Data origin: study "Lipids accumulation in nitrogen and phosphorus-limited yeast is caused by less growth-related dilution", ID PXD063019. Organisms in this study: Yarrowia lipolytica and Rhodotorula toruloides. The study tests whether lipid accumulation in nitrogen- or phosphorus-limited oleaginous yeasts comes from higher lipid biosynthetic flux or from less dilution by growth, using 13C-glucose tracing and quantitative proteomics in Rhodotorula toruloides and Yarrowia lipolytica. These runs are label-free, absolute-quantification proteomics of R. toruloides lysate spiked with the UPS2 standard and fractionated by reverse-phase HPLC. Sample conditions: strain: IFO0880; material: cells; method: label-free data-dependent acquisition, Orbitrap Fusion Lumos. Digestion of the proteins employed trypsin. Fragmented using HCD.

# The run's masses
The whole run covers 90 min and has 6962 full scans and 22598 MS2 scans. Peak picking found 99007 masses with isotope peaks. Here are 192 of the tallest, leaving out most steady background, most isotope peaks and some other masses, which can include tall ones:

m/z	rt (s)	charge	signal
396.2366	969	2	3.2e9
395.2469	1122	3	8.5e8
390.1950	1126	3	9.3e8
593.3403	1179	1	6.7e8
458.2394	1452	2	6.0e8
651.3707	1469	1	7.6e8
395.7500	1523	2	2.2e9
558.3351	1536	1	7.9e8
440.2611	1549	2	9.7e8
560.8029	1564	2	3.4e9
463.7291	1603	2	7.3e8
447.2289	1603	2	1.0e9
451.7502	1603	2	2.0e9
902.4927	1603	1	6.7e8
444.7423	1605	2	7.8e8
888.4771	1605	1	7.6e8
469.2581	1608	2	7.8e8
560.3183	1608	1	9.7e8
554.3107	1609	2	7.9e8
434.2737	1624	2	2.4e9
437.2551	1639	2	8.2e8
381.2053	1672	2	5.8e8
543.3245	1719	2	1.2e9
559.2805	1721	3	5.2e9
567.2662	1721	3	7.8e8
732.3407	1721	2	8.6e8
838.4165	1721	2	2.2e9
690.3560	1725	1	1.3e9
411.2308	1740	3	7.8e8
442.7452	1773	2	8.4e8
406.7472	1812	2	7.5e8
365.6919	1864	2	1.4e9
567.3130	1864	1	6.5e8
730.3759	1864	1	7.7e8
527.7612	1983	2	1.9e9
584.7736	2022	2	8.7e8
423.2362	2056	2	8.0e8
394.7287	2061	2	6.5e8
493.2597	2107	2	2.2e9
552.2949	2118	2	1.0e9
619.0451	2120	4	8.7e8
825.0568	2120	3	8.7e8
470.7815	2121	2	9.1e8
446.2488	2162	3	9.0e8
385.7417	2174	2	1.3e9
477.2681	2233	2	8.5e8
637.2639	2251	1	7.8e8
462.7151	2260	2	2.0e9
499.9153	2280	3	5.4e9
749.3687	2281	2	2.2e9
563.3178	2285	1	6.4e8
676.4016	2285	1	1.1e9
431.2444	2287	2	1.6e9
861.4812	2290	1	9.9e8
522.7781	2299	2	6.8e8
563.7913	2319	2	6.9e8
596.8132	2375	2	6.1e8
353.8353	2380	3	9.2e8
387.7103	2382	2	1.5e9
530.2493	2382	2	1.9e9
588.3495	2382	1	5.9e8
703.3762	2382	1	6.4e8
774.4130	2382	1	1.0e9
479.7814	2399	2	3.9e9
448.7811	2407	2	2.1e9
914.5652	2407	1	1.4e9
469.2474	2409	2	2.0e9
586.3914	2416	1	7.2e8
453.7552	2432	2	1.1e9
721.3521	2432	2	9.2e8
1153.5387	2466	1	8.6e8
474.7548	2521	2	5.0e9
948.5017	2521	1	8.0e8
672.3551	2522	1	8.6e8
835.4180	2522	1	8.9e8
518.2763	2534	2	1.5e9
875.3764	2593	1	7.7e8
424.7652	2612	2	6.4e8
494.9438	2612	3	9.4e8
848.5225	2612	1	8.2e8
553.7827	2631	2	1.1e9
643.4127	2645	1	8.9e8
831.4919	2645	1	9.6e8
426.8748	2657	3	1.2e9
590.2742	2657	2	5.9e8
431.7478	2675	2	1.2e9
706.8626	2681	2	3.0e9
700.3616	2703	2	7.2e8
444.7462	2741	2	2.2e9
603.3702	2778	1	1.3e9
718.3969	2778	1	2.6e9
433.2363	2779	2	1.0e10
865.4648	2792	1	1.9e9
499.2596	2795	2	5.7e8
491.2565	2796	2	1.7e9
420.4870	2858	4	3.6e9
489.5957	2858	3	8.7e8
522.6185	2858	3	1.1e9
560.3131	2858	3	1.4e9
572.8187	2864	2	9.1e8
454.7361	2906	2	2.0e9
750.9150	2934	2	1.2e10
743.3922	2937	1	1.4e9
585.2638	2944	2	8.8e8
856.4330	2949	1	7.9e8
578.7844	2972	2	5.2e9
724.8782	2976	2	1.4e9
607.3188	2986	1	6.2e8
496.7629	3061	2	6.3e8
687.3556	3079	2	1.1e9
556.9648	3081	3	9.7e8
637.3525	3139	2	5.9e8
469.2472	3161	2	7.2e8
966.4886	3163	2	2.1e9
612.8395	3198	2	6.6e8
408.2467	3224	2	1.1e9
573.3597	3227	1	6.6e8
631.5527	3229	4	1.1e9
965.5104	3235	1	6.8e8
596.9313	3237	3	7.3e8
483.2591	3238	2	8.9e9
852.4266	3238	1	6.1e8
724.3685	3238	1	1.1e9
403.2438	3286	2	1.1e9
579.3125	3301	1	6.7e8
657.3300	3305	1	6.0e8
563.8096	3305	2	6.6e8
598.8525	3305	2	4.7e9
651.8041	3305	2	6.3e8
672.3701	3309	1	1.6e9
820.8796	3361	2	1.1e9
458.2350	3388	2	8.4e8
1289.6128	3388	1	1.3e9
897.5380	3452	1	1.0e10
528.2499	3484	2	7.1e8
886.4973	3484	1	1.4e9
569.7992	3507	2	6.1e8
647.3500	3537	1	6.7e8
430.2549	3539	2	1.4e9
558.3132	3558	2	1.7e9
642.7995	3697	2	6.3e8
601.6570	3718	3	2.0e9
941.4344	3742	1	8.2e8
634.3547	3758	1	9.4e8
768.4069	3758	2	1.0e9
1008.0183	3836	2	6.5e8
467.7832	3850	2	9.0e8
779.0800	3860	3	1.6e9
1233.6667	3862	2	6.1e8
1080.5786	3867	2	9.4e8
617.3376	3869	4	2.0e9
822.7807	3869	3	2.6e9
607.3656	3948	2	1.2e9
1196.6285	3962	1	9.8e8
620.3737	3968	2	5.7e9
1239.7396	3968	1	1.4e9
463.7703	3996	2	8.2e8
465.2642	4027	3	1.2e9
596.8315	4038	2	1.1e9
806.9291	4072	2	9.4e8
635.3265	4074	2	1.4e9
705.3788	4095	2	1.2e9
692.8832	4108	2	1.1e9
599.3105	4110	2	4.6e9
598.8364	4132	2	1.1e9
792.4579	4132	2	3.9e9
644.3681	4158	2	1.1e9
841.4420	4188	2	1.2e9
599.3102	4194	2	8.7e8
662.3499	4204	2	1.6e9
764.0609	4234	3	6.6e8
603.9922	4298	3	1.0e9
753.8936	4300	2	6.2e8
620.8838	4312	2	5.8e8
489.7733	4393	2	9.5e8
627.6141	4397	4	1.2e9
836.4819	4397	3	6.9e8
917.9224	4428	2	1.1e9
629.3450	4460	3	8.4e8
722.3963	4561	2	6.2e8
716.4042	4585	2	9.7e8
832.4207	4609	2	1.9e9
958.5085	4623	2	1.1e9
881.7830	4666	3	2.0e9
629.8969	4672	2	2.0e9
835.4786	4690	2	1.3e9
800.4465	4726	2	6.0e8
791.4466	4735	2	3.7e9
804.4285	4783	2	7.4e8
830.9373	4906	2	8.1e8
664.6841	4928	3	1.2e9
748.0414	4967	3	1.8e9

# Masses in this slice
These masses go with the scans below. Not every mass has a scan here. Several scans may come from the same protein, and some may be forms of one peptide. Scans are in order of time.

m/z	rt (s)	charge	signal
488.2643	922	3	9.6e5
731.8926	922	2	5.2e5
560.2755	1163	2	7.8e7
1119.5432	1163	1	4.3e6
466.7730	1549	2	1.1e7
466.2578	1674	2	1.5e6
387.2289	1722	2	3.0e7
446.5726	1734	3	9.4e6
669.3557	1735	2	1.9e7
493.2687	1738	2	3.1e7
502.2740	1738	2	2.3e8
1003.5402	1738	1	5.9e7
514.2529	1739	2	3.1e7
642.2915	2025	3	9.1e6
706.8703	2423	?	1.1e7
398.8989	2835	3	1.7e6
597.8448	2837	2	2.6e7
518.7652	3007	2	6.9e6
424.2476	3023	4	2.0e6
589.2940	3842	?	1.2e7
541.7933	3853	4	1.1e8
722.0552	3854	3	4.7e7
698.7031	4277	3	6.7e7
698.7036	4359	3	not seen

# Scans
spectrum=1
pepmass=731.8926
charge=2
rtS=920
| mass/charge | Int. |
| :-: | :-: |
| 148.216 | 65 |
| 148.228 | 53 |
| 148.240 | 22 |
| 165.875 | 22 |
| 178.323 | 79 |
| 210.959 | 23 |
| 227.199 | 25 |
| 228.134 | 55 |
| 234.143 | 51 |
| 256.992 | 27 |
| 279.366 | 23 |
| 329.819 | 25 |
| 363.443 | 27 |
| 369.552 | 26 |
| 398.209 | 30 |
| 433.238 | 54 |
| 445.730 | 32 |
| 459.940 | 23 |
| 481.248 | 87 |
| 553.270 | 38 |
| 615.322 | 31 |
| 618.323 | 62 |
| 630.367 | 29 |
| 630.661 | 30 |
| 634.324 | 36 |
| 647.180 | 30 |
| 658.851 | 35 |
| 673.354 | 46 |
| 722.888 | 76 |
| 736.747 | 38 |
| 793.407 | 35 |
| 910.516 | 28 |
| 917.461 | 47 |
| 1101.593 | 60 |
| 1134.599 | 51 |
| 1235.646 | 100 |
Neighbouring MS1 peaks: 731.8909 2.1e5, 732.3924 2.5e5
Candidates, best first:
1. VQTSHVQHLAQSK (confidence 85%)
2. anything else (confidence 15%)
Interpreted peaks:
b(2) 228.134
y(2) 234.143
b(4)-H2O 398.209
y(4) 433.238
b(5) 553.270
b(11)++ 615.322
y(11)++ 618.323
b(6)-H2O 634.324
b(12)++ 658.851
y(12)-H2O++ 673.354
parent-H2O++ 722.888
y(8) 910.516
b(8) 917.461
b(10) 1101.593
y(10) 1134.599
y(11) 1235.646

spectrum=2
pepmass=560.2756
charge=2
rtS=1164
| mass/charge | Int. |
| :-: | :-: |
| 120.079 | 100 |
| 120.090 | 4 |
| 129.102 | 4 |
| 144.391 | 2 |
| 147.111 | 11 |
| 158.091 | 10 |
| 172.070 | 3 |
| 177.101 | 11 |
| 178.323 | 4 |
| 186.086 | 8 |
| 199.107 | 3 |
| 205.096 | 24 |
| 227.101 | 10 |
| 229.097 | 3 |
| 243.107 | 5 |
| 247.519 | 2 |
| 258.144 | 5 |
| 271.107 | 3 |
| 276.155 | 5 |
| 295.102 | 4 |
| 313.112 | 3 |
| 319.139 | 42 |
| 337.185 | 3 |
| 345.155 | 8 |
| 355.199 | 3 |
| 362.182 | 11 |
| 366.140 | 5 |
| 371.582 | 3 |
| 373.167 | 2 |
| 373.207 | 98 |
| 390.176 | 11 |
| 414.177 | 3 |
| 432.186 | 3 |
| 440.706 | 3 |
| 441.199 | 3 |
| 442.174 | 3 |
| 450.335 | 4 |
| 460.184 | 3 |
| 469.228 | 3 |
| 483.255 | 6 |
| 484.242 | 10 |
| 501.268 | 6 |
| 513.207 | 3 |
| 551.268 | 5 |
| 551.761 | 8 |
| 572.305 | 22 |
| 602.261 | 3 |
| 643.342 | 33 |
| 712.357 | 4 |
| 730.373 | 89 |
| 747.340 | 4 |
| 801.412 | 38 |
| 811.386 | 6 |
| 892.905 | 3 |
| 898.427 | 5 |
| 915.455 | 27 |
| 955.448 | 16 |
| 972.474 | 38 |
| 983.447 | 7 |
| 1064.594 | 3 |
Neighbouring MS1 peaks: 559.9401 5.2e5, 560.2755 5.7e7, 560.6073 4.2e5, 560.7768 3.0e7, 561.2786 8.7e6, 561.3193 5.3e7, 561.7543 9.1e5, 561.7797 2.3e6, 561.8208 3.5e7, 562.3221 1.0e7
Candidates, best first:
1. FGNASAAQPEK (confidence 99%)
Interpreted peaks:
immonium F 120.079
y(1)-H2O 129.102
y(1) 147.111
internal NA-CO 158.091
internal GN 172.070
a(2) 177.101
internal NA 186.086
internal PE-CO 199.107
b(2) 205.096
internal PE 227.101
internal GNA 243.107
y(2)-H2O 258.144
y(2) 276.155
b(3) 319.139
y(3)-H2O 355.199
a(4) 362.182
y(3) 373.207
b(4) 390.176
b(5)-NH3 460.184
y(4)-H2O 483.255
y(4)-NH3 484.242
y(4) 501.268
parent-H2O++ 551.268
parent-NH3++ 551.761
y(5) 572.305
b(7)-NH3 602.261
y(6) 643.342
y(7)-H2O 712.357
y(7) 730.373
b(8) 747.340
y(8) 801.412
y(9)-NH3 898.427
y(9) 915.455
y(10)-NH3 955.448
y(10) 972.474

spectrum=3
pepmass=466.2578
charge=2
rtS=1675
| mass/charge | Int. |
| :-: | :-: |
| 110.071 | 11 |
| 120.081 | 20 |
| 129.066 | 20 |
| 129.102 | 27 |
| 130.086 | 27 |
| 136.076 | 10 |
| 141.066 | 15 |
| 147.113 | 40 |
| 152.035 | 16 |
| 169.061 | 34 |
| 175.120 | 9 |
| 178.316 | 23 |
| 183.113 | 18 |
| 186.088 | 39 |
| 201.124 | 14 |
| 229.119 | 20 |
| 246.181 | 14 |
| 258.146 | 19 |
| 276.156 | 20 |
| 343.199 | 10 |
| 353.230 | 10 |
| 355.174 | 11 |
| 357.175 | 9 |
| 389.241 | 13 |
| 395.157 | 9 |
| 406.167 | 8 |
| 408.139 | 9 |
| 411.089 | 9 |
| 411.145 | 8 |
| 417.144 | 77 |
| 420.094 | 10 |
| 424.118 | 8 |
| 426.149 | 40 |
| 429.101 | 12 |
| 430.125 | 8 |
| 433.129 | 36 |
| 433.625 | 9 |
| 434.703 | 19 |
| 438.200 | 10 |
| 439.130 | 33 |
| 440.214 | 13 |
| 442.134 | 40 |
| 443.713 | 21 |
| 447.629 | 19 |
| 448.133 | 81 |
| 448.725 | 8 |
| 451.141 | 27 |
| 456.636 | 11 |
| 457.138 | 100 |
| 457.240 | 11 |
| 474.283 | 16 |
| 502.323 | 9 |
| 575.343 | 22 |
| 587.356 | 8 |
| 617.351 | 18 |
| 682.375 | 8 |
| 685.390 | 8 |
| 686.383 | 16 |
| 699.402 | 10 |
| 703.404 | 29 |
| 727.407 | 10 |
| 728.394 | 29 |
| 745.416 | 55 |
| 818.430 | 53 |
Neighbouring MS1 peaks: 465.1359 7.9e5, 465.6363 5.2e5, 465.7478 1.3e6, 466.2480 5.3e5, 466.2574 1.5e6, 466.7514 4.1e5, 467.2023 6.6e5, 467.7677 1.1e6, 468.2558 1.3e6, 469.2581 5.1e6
Candidates, best first:
1. LDQTVEVK (confidence 99%)
Interpreted peaks:
y(1)-H2O 129.102
y(1)-NH3 130.086
y(1) 147.113
a(2) 201.124
b(2) 229.119
y(2) 246.181
y(6)-H2O++ 343.199
b(3) 357.175
b(4)-H2O 440.214
y(4) 474.283
y(5) 575.343
y(6)-H2O 685.390
y(6)-NH3 686.383
y(6) 703.404
y(7) 818.430

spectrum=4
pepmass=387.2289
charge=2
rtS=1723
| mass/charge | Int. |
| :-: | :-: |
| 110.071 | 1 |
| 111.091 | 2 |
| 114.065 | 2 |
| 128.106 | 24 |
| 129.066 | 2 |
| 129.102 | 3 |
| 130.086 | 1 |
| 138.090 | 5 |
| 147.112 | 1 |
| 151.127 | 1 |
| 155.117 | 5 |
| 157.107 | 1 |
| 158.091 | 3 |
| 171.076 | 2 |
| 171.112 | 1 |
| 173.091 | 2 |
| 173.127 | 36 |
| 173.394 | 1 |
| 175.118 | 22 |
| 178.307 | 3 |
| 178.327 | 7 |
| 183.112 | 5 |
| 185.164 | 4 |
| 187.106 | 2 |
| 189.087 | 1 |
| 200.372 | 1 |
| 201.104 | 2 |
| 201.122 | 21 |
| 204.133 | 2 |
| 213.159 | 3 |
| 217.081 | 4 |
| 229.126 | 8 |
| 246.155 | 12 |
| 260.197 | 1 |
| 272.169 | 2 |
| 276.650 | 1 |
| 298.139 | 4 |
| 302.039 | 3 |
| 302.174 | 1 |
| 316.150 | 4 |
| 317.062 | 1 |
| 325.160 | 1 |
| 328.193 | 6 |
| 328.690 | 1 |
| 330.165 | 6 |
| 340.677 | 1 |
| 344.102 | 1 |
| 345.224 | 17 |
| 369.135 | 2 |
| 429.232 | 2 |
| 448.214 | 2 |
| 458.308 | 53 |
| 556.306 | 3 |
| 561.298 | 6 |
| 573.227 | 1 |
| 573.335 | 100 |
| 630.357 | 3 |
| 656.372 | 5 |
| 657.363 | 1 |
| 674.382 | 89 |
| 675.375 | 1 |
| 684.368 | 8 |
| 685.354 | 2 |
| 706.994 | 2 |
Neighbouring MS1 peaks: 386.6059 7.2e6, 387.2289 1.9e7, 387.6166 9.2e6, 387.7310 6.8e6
Candidates, best first:
1. VTDLVAR (confidence 99%)
Interpreted peaks:
y(1)-H2O 157.107
y(1)-NH3 158.091
internal VA 171.112
a(2) 173.127
y(1) 175.118
b(2)-H2O 183.112
internal LV-CO 185.164
internal TD-CO 189.087
b(2) 201.122
internal LV 213.159
internal TD 217.081
y(2)-NH3 229.126
y(2) 246.155
b(3)-H2O 298.139
b(3) 316.150
y(3)-NH3 328.193
y(6)-H2O++ 328.690
internal TDL 330.165
y(3) 345.224
b(4) 429.232
y(4) 458.308
y(5)-NH3 556.306
y(5) 573.335
y(6)-H2O 656.372
y(6)-NH3 657.363
y(6) 674.382

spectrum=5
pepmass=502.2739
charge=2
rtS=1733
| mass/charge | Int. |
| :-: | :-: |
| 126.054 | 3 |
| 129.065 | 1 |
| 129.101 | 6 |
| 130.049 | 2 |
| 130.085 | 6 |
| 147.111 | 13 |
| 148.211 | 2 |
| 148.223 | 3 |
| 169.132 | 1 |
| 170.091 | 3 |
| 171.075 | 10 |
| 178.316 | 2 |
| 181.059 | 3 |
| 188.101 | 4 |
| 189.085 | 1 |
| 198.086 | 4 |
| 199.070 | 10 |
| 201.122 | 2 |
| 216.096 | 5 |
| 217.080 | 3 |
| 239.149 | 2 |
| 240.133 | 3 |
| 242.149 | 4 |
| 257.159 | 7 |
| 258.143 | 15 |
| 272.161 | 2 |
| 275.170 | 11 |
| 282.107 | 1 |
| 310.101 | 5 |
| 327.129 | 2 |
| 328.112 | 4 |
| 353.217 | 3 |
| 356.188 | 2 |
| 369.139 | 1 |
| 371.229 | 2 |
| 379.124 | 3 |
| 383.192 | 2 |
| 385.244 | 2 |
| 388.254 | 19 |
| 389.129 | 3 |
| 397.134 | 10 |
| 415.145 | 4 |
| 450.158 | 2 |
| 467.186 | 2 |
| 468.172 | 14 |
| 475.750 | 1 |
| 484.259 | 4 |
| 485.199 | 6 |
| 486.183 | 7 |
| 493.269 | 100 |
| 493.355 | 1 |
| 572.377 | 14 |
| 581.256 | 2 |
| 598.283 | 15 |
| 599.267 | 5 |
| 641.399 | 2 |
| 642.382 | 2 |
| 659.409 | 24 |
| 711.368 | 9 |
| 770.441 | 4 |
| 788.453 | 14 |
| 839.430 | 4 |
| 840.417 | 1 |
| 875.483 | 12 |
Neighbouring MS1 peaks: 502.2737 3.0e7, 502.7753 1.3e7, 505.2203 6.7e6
Candidates, best first:
1. QSESALLQK (confidence 99%)
Interpreted peaks:
y(1)-H2O 129.101
y(1)-NH3 130.085
y(1) 147.111
a(2) 188.101
internal SE-CO 189.085
b(2)-H2O 198.086
b(2)-NH3 199.070
b(2) 216.096
internal SE 217.080
internal LQ 242.149
y(2)-H2O 257.159
y(2)-NH3 258.143
internal SAL 272.161
y(2) 275.170
b(3)-H2O 327.129
b(3)-NH3 328.112
y(3)-NH3 371.229
internal SALL 385.244
y(3) 388.254
b(4)-NH3 415.145
b(5)-H2O 485.199
b(5)-NH3 486.183
parent-H2O++ 493.269
y(5) 572.377
b(6)-H2O 598.283
b(6)-NH3 599.267
y(6)-H2O 641.399
y(6)-NH3 642.382
y(6) 659.409
b(7)-H2O 711.368
y(7)-H2O 770.441
y(7) 788.453
b(8)-H2O 839.430
b(8)-NH3 840.417
y(8) 875.483

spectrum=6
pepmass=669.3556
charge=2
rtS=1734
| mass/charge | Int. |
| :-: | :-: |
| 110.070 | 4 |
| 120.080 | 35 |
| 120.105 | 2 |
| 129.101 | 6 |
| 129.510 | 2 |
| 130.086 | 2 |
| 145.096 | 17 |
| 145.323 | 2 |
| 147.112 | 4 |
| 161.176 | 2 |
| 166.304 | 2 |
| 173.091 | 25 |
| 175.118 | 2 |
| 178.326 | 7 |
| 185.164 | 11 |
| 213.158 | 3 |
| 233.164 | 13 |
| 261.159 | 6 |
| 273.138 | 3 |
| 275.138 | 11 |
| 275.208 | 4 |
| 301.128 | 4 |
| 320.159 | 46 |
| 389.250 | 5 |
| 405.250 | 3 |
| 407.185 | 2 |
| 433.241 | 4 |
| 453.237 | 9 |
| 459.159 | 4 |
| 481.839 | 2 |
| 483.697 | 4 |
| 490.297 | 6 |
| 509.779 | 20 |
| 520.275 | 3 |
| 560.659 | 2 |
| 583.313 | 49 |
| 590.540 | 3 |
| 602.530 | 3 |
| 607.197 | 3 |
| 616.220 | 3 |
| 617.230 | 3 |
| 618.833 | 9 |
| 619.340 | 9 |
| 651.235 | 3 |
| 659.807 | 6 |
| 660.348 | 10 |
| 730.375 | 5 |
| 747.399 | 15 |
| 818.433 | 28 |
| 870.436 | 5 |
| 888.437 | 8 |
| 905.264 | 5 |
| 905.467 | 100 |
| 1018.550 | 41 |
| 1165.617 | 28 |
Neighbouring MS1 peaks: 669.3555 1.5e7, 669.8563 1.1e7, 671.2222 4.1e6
Candidates, best first:
1. TAFLSAQETNKK (confidence 99%)
Interpreted peaks:
immonium F 120.080
y(1)-H2O 129.101
y(1)-NH3 130.086
a(2) 145.096
y(1) 147.112
b(2) 173.091
internal FL-CO 233.164
internal FL 261.159
y(2) 275.208
b(3) 320.159
y(3) 389.250
a(4) 405.250
b(4) 433.241
y(8)++ 453.237
y(4) 490.297
y(9)++ 509.779
b(5) 520.275
y(10)++ 583.313
y(11)++ 618.833
y(5) 619.340
parent-H2O++ 660.348
y(6)-NH3 730.375
y(6) 747.399
y(7) 818.433
y(8)-NH3 888.437
y(8) 905.467
y(9) 1018.550
y(10) 1165.617

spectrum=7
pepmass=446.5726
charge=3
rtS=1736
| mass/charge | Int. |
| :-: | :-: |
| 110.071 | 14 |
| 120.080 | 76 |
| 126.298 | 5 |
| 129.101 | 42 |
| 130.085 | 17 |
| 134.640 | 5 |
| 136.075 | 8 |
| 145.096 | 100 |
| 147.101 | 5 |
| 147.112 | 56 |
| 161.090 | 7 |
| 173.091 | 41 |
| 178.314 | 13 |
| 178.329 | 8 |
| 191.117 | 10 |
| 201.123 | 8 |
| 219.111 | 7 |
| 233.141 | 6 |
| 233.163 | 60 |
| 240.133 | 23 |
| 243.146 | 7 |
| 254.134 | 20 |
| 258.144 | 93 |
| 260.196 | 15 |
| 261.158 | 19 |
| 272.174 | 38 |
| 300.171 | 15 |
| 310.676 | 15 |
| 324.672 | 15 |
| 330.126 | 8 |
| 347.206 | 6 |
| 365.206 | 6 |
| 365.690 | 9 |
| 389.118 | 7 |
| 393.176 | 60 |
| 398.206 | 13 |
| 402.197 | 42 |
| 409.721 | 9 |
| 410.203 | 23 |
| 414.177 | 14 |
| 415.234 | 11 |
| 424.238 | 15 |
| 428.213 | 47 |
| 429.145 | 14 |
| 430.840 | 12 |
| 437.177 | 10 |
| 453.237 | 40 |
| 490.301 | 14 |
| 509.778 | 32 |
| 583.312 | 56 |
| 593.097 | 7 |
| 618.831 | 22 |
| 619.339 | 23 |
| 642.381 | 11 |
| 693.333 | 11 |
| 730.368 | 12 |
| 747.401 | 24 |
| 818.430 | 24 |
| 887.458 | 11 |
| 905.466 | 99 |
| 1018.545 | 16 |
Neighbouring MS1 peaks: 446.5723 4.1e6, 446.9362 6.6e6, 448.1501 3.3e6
Same neutral mass as scan 6, at another charge and at about the same time. Shared peaks include scan 6's y(6), y(7), y(8), y(8)++, y(9), y(9)++, y(10)++ and y(11)++.
Candidates, best first:
1. TAFLSAQETNKK (confidence 99%)
Interpreted peaks:
immonium F 120.080
y(1)-H2O 129.101
y(1)-NH3 130.085
a(2) 145.096
y(1) 147.112
b(2) 173.091
internal AF-CO 191.117
internal LS 201.123
internal AF 219.111
internal FL-CO 233.163
internal NK 243.146
internal FL 261.158
y(6)-NH3++ 365.690
y(7)++ 409.721
b(4)-H2O 415.234
y(8)++ 453.237
y(4) 490.301
y(9)++ 509.778
y(10)++ 583.312
y(11)++ 618.831
y(5) 619.339
y(6)-NH3 730.368
y(6) 747.401
y(7) 818.430
y(8)-H2O 887.458
y(8) 905.466
y(9) 1018.545

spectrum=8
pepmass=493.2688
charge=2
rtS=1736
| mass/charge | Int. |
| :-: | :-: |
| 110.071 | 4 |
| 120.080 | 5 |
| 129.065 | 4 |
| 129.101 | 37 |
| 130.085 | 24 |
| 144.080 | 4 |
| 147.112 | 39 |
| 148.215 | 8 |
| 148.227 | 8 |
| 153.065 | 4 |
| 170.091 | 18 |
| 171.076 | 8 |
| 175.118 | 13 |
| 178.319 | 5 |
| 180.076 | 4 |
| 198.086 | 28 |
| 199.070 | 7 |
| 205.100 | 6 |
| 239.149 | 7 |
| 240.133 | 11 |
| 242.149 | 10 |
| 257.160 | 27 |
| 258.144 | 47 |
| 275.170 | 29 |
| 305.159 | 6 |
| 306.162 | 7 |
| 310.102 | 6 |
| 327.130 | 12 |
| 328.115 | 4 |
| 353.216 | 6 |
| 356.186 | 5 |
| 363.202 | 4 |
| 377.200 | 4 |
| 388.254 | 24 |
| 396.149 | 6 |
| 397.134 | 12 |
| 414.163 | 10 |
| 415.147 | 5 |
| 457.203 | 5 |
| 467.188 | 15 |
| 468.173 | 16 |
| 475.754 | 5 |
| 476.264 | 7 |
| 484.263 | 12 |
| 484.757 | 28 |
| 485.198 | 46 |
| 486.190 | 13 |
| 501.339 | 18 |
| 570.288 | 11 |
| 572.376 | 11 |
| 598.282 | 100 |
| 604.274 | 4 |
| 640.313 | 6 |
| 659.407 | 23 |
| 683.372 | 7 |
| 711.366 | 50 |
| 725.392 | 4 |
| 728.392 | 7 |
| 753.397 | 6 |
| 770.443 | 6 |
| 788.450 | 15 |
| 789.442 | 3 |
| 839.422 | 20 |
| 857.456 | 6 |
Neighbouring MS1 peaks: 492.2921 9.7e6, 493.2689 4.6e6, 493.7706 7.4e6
Compared with scan 5, this peptide measures about 18.01 Da lighter. Recurring here: that scan's y(1), y(2), y(3), y(5), y(6) and y(7). Moved by the same mass: that scan's b(2) to 198.086.
Candidates, best first:
1. QS[-18.0106]ESALLQK (confidence 85%)
2. anything else (confidence 15%)
Interpreted peaks:
y(1)-H2O 129.101
y(1)-NH3 130.085
y(1) 147.112
a(2) 170.091
internal S[-18.0106]E-CO 171.076
b(2)-H2O 180.076
b(2) 198.086
internal S[-18.0106]E 199.070
internal LQ 242.149
y(2)-H2O 257.160
y(2)-NH3 258.144
y(2) 275.170
b(3)-NH3 310.102
b(3) 327.130
y(3) 388.254
b(4)-H2O 396.149
b(4)-NH3 397.134
b(4) 414.163
a(5) 457.203
b(5)-H2O 467.188
b(5)-NH3 468.173
parent-H2O++ 484.263
parent-NH3++ 484.757
b(5) 485.198
y(4) 501.339
a(6) 570.288
y(5) 572.376
b(6) 598.282
y(6) 659.407
a(7) 683.372
b(7) 711.366
y(7)-H2O 770.443
y(7) 788.450
b(8) 839.422

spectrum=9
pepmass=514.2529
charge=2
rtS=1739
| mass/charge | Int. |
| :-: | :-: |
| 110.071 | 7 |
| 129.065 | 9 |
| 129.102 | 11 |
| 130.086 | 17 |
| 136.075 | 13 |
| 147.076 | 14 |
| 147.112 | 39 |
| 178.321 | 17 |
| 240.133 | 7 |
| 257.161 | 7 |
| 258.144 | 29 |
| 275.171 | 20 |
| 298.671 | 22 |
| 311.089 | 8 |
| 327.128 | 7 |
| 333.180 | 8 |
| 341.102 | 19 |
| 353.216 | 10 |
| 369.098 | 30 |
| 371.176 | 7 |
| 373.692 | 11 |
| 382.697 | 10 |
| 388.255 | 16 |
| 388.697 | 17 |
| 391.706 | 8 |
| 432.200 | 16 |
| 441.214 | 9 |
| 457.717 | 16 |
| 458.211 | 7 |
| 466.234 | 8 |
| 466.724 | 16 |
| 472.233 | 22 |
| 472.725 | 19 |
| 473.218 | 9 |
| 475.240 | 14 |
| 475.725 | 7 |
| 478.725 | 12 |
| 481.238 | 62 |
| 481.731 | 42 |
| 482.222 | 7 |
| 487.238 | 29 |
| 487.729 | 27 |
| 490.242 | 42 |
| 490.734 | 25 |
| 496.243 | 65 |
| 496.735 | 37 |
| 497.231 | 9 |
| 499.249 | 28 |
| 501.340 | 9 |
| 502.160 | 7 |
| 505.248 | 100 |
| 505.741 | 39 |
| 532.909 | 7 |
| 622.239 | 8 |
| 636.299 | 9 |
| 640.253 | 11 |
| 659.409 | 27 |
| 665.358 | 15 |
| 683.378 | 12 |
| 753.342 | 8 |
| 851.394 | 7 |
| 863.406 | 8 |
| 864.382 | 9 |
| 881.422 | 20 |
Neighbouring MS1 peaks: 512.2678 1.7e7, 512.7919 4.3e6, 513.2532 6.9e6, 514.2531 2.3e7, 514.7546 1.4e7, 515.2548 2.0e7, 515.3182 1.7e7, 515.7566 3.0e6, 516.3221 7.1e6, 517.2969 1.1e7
Relative to scan 5, the neutral mass is about 23.96 Da heavier. Shared peaks include that scan's y(1), y(2), y(3) and y(6).
Candidates, best first:
1. QSESALLQK with an aluminium ion in place of three protons (+23.958 Da); the site is not settled (confidence 90%)
Interpreted peaks:
y(1)-H2O 129.102
y(1)-NH3 130.086
y(1) 147.112
y(2)-H2O 257.161
y(2)-NH3 258.144
y(2) 275.171
a(3) 341.102
b(3) 369.098
y(3) 388.255
y(8)-H2O++ 441.214
y(4) 501.340
parent-H2O++ 505.248
parent-NH3++ 505.741
b(6)-H2O 622.239
b(6) 640.253
y(6) 659.409
b(7) 753.342
y(8)-H2O 881.422

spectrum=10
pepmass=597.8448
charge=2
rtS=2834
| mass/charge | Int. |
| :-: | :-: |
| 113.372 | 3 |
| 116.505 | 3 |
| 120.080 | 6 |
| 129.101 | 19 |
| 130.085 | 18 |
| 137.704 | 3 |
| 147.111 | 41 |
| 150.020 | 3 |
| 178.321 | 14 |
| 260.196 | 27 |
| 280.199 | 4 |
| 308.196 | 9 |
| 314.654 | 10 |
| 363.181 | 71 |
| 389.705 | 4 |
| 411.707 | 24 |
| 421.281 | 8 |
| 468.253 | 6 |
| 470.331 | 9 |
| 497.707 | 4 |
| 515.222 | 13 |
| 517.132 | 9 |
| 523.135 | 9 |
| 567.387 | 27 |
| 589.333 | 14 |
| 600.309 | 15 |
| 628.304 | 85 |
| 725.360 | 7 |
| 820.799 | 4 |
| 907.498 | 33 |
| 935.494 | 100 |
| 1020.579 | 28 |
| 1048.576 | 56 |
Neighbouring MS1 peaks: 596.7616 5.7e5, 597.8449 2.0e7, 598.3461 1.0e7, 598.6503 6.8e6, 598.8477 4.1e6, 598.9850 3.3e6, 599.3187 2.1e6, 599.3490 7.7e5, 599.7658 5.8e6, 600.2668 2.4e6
Candidates, best first:
1. RDENLPPLIK (confidence 95%)
Interpreted peaks:
y(1)-H2O 129.101
y(1)-NH3 130.085
y(1) 147.111
y(2) 260.196
internal LPP 308.196
b(5)++ 314.654
b(6)++ 363.181
b(7)++ 411.707
internal LPPL 421.281
b(8)++ 468.253
y(4) 470.331
b(4) 515.222
y(5) 567.387
parent-NH3++ 589.333
a(5) 600.309
b(5) 628.304
b(6) 725.360
a(8) 907.498
b(8) 935.494
y(9)-H2O 1020.579
b(9) 1048.576

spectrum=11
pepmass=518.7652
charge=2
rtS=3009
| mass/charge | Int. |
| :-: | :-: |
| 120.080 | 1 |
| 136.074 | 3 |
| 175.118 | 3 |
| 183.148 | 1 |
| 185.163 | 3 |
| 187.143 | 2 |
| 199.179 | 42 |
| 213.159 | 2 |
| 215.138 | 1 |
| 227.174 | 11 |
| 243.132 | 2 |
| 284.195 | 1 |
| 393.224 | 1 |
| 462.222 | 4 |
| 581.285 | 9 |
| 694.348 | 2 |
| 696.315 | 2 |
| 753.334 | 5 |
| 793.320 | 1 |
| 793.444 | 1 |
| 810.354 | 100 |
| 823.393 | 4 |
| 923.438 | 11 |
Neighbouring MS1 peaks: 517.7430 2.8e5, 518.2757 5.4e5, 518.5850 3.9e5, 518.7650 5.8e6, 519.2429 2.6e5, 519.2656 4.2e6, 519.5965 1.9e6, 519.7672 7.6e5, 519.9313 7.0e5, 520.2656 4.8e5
Candidates, best first:
1. IIGGDGMFAR (confidence 99%)
Interpreted peaks:
immonium F 120.080
y(1) 175.118
a(2) 199.179
b(2) 227.174
b(3) 284.195
y(3) 393.224
y(9)++ 462.222
y(5) 581.285
y(6) 696.315
y(7) 753.334
y(8)-NH3 793.320
y(8) 810.354
y(9) 923.438

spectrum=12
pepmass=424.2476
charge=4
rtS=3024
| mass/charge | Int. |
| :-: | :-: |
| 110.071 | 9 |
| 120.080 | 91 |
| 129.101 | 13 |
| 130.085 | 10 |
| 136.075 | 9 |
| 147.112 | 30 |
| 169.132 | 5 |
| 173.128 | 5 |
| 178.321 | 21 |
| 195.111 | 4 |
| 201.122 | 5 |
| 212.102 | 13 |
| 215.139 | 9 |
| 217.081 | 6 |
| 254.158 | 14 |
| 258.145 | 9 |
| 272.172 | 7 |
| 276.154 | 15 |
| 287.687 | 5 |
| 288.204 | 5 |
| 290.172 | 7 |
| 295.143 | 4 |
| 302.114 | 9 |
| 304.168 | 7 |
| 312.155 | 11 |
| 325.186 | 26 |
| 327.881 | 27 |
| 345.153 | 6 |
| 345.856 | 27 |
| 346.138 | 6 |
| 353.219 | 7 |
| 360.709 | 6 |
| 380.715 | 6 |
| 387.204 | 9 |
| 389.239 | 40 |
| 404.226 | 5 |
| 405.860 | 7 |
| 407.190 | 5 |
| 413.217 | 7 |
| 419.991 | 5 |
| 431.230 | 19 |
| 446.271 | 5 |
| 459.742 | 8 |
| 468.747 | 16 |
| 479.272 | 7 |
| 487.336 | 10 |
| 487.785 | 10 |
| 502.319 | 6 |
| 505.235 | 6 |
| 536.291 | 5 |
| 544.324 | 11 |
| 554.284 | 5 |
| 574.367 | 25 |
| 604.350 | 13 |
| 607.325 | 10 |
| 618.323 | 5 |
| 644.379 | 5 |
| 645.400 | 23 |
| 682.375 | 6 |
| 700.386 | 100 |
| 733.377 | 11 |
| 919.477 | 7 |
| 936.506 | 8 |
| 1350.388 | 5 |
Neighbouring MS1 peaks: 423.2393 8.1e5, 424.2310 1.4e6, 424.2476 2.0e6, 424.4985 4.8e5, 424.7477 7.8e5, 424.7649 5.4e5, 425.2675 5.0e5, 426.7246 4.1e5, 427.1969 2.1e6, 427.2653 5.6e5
Candidates, best first:
1. PRPQQLSEIASALRK (confidence 99%)
Interpreted peaks:
y(1)-H2O 129.101
y(1)-NH3 130.085
y(1) 147.112
b(2) 254.158
y(5)++ 287.687
b(5)++ 304.168
b(6)++ 360.709
b(7)++ 404.226
parent-NH3++++ 419.991
b(8)-H2O++ 459.742
b(8)++ 468.747
b(4) 479.272
y(4) 487.336
y(9)++ 487.785
y(10)++ 544.324
y(5) 574.367
b(5) 607.325
y(6) 645.400
b(8)-NH3 919.477

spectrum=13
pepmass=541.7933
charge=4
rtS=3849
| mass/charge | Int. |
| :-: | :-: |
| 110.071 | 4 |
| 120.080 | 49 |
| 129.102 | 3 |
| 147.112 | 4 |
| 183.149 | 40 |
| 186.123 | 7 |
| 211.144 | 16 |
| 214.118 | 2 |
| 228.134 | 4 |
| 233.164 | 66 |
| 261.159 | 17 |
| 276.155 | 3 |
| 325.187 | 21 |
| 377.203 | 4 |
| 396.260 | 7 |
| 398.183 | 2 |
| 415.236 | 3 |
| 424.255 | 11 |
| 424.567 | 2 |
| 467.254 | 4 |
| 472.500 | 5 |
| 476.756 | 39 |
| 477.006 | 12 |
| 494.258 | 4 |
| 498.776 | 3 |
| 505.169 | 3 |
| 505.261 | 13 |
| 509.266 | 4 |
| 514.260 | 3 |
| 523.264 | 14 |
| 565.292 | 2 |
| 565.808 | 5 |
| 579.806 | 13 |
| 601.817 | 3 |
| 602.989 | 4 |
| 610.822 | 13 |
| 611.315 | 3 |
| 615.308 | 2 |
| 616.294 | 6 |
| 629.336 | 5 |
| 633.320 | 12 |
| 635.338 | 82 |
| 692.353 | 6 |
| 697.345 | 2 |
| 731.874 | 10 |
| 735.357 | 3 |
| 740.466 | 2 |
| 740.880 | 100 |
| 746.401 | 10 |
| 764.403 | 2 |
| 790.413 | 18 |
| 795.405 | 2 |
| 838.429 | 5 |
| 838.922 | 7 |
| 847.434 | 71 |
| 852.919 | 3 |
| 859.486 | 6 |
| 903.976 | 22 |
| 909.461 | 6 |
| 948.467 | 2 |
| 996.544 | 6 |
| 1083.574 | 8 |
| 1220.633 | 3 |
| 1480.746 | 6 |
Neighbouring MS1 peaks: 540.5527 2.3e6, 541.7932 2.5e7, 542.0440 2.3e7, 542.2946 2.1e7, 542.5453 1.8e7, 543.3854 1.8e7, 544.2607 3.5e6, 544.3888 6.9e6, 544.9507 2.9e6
Candidates, best first:
1. FLPINVPYHSHLLQGATEK (confidence 99%)
Interpreted peaks:
immonium H 110.071
immonium F 120.080
y(1)-H2O 129.102
y(1) 147.112
internal LP-CO 183.149
internal NV-CO 186.123
internal LP 211.144
internal NV 214.118
internal IN 228.134
a(2) 233.164
b(2) 261.159
y(2) 276.155
internal PIN 325.187
y(3) 377.203
internal PYH 398.183
internal PINV 424.255
y(17)++++ 476.756
y(17)++++ M+1 477.006
y(13)+++ 494.258
y(9)++ 498.776
y(5) 505.261
y(15)+++ 565.292
y(11)-H2O++ 601.817
y(16)+++ 602.989
y(11)++ 610.822
y(6)-H2O 615.308
y(6)-NH3 616.294
y(6) 633.320
y(17)+++ 635.338
y(12)++ 692.353
y(13)-H2O++ 731.874
internal PYHSHL 735.357
y(13)++ 740.880
y(7) 746.401
y(14)++ 790.413
y(15)-H2O++ 838.429
y(15)-NH3++ 838.922
y(15)++ 847.434
y(8) 859.486
y(16)++ 903.976
y(9) 996.544
y(10) 1083.574
y(11) 1220.633
y(13) 1480.746

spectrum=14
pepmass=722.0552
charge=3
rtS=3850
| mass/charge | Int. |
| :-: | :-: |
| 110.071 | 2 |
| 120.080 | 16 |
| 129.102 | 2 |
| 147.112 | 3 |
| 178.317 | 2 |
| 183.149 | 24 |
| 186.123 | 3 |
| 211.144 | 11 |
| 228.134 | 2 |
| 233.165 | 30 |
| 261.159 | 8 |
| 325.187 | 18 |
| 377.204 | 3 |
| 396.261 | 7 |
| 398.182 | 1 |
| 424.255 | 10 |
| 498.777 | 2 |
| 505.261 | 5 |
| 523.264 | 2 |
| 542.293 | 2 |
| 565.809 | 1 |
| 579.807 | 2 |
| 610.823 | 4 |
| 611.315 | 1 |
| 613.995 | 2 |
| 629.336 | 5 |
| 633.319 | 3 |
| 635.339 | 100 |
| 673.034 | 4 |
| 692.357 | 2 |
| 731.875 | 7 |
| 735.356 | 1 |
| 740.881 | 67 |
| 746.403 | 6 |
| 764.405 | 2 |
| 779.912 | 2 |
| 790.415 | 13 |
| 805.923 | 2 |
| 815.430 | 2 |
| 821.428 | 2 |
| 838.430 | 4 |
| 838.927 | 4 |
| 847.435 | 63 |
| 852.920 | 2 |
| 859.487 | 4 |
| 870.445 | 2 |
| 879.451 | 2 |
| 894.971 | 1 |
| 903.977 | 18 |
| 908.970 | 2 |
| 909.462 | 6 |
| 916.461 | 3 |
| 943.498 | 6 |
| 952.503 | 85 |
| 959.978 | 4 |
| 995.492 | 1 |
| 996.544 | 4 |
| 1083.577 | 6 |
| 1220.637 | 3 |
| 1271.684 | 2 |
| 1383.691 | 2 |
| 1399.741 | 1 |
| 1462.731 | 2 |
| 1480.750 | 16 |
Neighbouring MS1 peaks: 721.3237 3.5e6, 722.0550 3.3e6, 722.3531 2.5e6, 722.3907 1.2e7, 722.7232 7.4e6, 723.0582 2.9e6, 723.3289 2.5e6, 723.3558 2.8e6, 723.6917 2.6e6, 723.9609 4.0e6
The same neutral mass as scan 13, in a different charge state and at about the same time. Recurring here: scan 13's y(11)++, y(12)++, y(13), y(13)++, y(14)++, y(15)++, y(16)++ and y(17)+++.
Candidates, best first:
1. FLPINVPYHSHLLQGATEK (confidence 99%)
Interpreted peaks:
immonium H 110.071
immonium F 120.080
y(1)-H2O 129.102
y(1) 147.112
internal LP-CO 183.149
internal LP 211.144
internal IN 228.134
a(2) 233.165
b(2) 261.159
internal PIN 325.187
y(3) 377.204
internal PYH 398.182
internal PINV 424.255
y(9)++ 498.777
y(5) 505.261
y(10)++ 542.293
y(11)++ 610.823
y(6) 633.319
y(17)+++ 635.339
y(18)+++ 673.034
y(12)++ 692.357
y(13)-H2O++ 731.875
internal PYHSHL 735.356
y(13)++ 740.881
y(7) 746.403
y(14)++ 790.415
y(15)-H2O++ 838.430
y(15)-NH3++ 838.927
y(15)++ 847.435
y(8) 859.487
y(16)-H2O++ 894.971
y(16)++ 903.977
y(17)-H2O++ 943.498
y(17)++ 952.503
y(9) 996.544
y(10) 1083.577
y(11) 1220.637
y(12) 1383.691
y(13)-H2O 1462.731
y(13) 1480.750

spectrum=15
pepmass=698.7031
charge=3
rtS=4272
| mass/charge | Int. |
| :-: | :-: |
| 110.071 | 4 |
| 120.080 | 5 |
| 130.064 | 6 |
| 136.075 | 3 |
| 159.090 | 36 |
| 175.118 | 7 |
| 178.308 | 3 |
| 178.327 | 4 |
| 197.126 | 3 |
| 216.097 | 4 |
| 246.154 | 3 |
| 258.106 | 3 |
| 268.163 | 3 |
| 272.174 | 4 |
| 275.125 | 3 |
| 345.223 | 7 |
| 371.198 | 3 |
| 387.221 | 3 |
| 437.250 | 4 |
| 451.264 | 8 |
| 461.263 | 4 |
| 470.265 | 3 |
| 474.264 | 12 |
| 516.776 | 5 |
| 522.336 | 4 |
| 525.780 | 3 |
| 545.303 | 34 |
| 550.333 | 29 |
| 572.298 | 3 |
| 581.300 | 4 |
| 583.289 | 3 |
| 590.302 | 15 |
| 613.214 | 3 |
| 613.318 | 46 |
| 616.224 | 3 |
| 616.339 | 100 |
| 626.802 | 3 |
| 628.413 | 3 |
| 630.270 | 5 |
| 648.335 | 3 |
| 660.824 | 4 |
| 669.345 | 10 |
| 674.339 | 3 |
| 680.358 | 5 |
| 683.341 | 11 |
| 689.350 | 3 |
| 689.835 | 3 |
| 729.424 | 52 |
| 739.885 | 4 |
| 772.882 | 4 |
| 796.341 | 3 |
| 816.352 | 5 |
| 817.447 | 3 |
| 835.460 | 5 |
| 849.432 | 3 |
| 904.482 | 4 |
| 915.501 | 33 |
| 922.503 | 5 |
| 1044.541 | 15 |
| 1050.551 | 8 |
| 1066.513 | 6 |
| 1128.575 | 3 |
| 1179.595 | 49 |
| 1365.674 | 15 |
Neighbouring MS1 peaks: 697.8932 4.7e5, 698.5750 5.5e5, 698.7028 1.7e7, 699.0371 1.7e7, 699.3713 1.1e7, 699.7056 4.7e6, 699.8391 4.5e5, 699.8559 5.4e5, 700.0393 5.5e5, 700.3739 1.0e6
Candidates, best first:
1. ISLHVPSTSQEWIAAEVAR (confidence 99%)
Interpreted peaks:
immonium H 110.071
immonium W 159.090
y(1) 175.118
internal VP 197.126
internal SQ 216.097
y(2) 246.154
internal QE 258.106
y(3) 345.223
internal SLHV 437.250
b(4) 451.264
y(4) 474.264
b(10)-H2O++ 516.776
a(5) 522.336
b(10)++ 525.780
y(5) 545.303
b(5) 550.333
b(11)-H2O++ 581.300
b(11)++ 590.302
y(6) 616.339
internal PSTSQE 630.270
b(12)-H2O++ 674.339
b(12)++ 683.341
y(7) 729.424
b(13)++ 739.885
y(14)++ 772.882
b(8)-H2O 817.447
b(8) 835.460
b(9)-H2O 904.482
y(8) 915.501
b(9) 922.503
y(9) 1044.541
b(10) 1050.551
b(11) 1179.595
b(12) 1365.674

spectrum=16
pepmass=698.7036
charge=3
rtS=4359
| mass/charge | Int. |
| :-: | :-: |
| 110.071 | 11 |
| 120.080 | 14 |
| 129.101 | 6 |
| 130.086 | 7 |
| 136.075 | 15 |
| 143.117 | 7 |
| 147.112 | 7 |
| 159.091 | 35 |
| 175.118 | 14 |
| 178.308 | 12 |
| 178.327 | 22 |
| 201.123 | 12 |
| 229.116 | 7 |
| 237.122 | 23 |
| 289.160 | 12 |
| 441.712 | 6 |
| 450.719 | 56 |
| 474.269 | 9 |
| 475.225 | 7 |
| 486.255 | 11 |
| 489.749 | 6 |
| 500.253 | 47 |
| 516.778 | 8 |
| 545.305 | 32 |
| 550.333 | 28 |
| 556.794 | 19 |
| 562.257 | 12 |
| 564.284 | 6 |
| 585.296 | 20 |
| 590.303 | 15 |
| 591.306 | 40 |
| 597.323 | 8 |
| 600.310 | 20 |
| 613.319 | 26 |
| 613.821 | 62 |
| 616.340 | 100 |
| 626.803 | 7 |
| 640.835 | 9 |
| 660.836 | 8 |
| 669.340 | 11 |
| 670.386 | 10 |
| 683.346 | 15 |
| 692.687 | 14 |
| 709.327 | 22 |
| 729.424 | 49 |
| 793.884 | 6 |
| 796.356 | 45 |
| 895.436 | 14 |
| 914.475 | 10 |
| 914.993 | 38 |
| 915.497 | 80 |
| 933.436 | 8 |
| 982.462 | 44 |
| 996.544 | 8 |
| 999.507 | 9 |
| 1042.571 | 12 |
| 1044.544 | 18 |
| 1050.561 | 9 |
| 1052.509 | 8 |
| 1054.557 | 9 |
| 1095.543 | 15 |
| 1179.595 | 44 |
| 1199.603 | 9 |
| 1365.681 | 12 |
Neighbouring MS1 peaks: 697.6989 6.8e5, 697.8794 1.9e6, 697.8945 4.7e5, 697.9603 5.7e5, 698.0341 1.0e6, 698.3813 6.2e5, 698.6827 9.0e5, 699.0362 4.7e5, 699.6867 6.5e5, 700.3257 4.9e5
Same precursor as scan 15. Shared peaks include that scan's b(12)++, y(1), y(4), y(5), y(6), y(7), y(8) and y(9).
Candidates, best first:
1. ISLHVPSTSQEWIAAEVAR (confidence 99%)
Interpreted peaks:
immonium H 110.071
immonium W 159.091
y(1) 175.118
b(2) 201.123
y(4) 474.269
b(10)-H2O++ 516.778
y(5) 545.305
b(5) 550.333
b(11)++ 590.303
y(6) 616.340
b(12)++ 683.346
parent-H2O+++ 692.687
y(7) 729.424
y(8) 915.497
y(9) 1044.544
b(10) 1050.561
b(11) 1179.595
b(12) 1365.681

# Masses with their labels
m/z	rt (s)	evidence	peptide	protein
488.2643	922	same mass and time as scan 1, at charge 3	VQTSHVQHLAQSK	BY PROTMAP: gi|472587370|gb|EMS24869.1| actin-interacting protein 3 [Rhodosporidium toruloides NP11] gi|647401299|emb|CDR47439.1| RHTO0S14e03708g1_1 [Rhodosporidium toruloides] (A0A0K3CAE6)
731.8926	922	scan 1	VQTSHVQHLAQSK	BY PROTMAP: gi|472587370|gb|EMS24869.1| actin-interacting protein 3 [Rhodosporidium toruloides NP11] gi|647401299|emb|CDR47439.1| RHTO0S14e03708g1_1 [Rhodosporidium toruloides] (A0A0K3CAE6)
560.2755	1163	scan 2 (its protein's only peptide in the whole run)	FGNASAAQPEK	BY PROTMAP: gi|472586485|gb|EMS24004.1| DNA-binding SAP domain containing protein [Rhodosporidium toruloides NP11] gi|647397889|emb|CDR41281.1| RHTO0S06e00276g1_1 [Rhodosporidium toruloides] (A0A0K3C7Z6) (rests on one peptide)
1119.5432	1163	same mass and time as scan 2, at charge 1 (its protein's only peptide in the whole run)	FGNASAAQPEK	BY PROTMAP: gi|472586485|gb|EMS24004.1| DNA-binding SAP domain containing protein [Rhodosporidium toruloides NP11] gi|647397889|emb|CDR41281.1| RHTO0S06e00276g1_1 [Rhodosporidium toruloides] (A0A0K3C7Z6) (rests on one peptide)
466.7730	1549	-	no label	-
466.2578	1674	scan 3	LDQTVEVK	BY PROTMAP: gi|472587195|gb|EMS24694.1| ran-specific GTPase-activating protein [Rhodosporidium toruloides NP11] gi|647394618|emb|CDR35850.1| RHTO0S01e08548g1_1 [Rhodosporidium toruloides] (A0A0K3C708)
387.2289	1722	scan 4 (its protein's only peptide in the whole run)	VTDLVAR	chitin synthase (A0A0K3CC35) (rests on one peptide)
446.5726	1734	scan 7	TAFLSAQETNKK	BY PROTMAP: gi|472587195|gb|EMS24694.1| ran-specific GTPase-activating protein [Rhodosporidium toruloides NP11] gi|647394618|emb|CDR35850.1| RHTO0S01e08548g1_1 [Rhodosporidium toruloides] (A0A0K3C708)
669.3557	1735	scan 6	TAFLSAQETNKK	BY PROTMAP: gi|472587195|gb|EMS24694.1| ran-specific GTPase-activating protein [Rhodosporidium toruloides NP11] gi|647394618|emb|CDR35850.1| RHTO0S01e08548g1_1 [Rhodosporidium toruloides] (A0A0K3C708)
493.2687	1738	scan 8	QS[-18.0106]ESALLQK	BY PROTMAP: gi|342319354|gb|EGU11303.1| Fatty acid synthase [Rhodotorula glutinis ATCC 204091] (A0A0K3C7H0)
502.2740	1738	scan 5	QSESALLQK	BY PROTMAP: gi|342319354|gb|EGU11303.1| Fatty acid synthase [Rhodotorula glutinis ATCC 204091] (A0A0K3C7H0)
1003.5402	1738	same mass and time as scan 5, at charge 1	QSESALLQK	BY PROTMAP: gi|342319354|gb|EGU11303.1| Fatty acid synthase [Rhodotorula glutinis ATCC 204091] (A0A0K3C7H0)
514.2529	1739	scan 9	QSESALLQK plus an aluminium ion in place of three protons (+23.958 Da), site not determined	BY PROTMAP: gi|342319354|gb|EGU11303.1| Fatty acid synthase [Rhodotorula glutinis ATCC 204091] (A0A0K3C7H0)
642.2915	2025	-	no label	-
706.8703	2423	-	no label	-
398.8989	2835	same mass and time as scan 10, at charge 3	RDENLPPLIK	Glycosyl transferase family 64 domain-domain containing protein (A0A0K3C8W7)
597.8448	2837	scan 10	RDENLPPLIK	Glycosyl transferase family 64 domain-domain containing protein (A0A0K3C8W7)
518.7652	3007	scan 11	IIGGDGMFAR	Glycosyl transferase family 64 domain-domain containing protein (A0A0K3C8W7)
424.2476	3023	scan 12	PRPQQLSEIASALRK	BY PROTMAP: gi|472587370|gb|EMS24869.1| actin-interacting protein 3 [Rhodosporidium toruloides NP11] gi|647401299|emb|CDR47439.1| RHTO0S14e03708g1_1 [Rhodosporidium toruloides] (A0A0K3CAE6)
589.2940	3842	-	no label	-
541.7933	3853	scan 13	FLPINVPYHSHLLQGATEK	BY PROTMAP: gi|342319354|gb|EGU11303.1| Fatty acid synthase [Rhodotorula glutinis ATCC 204091] (A0A0K3C7H0)
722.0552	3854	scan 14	FLPINVPYHSHLLQGATEK	BY PROTMAP: gi|342319354|gb|EGU11303.1| Fatty acid synthase [Rhodotorula glutinis ATCC 204091] (A0A0K3C7H0)
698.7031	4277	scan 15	ISLHVPSTSQEWIAAEVAR	BY PROTMAP: gi|342319354|gb|EGU11303.1| Fatty acid synthase [Rhodotorula glutinis ATCC 204091] (A0A0K3C7H0)
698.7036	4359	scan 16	ISLHVPSTSQEWIAAEVAR	BY PROTMAP: gi|342319354|gb|EGU11303.1| Fatty acid synthase [Rhodotorula glutinis ATCC 204091] (A0A0K3C7H0)

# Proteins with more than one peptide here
- Scans 1 and 12: 2 peptides of BY PROTMAP: gi|472587370|gb|EMS24869.1| actin-interacting protein 3 [Rhodosporidium toruloides NP11] gi|647401299|emb|CDR47439.1| RHTO0S14e03708g1_1 [Rhodosporidium toruloides] (FGENESH: predicted gene_2.652, A0A0K3CAE6). These scans cover residues 818-830 and 876-890 of its 1061 residues.
- Scans 3, 6 and 7: 2 peptides of BY PROTMAP: gi|472587195|gb|EMS24694.1| ran-specific GTPase-activating protein [Rhodosporidium toruloides NP11] gi|647394618|emb|CDR35850.1| RHTO0S01e08548g1_1 [Rhodosporidium toruloides] (FGENESH: predicted gene_2.494, A0A0K3C708). These scans cover residues 25-32 and 144-155 of its 257 residues.
- Scans 5, 8, 9, 13, 14, 15 and 16: 3 peptides of BY PROTMAP: gi|342319354|gb|EGU11303.1| Fatty acid synthase [Rhodotorula glutinis ATCC 204091] (FGENESH: predicted gene_1.266, A0A0K3C7H0). These scans cover residues 71-89, 211-219 and 502-520 of its 1302 residues.
- Scans 10 and 11: 2 peptides of Glycosyl transferase family 64 domain-domain containing protein (FGENESH: predicted gene_2.127, A0A0K3C8W7). These scans cover residues 65-74 and 269-278 of its 461 residues.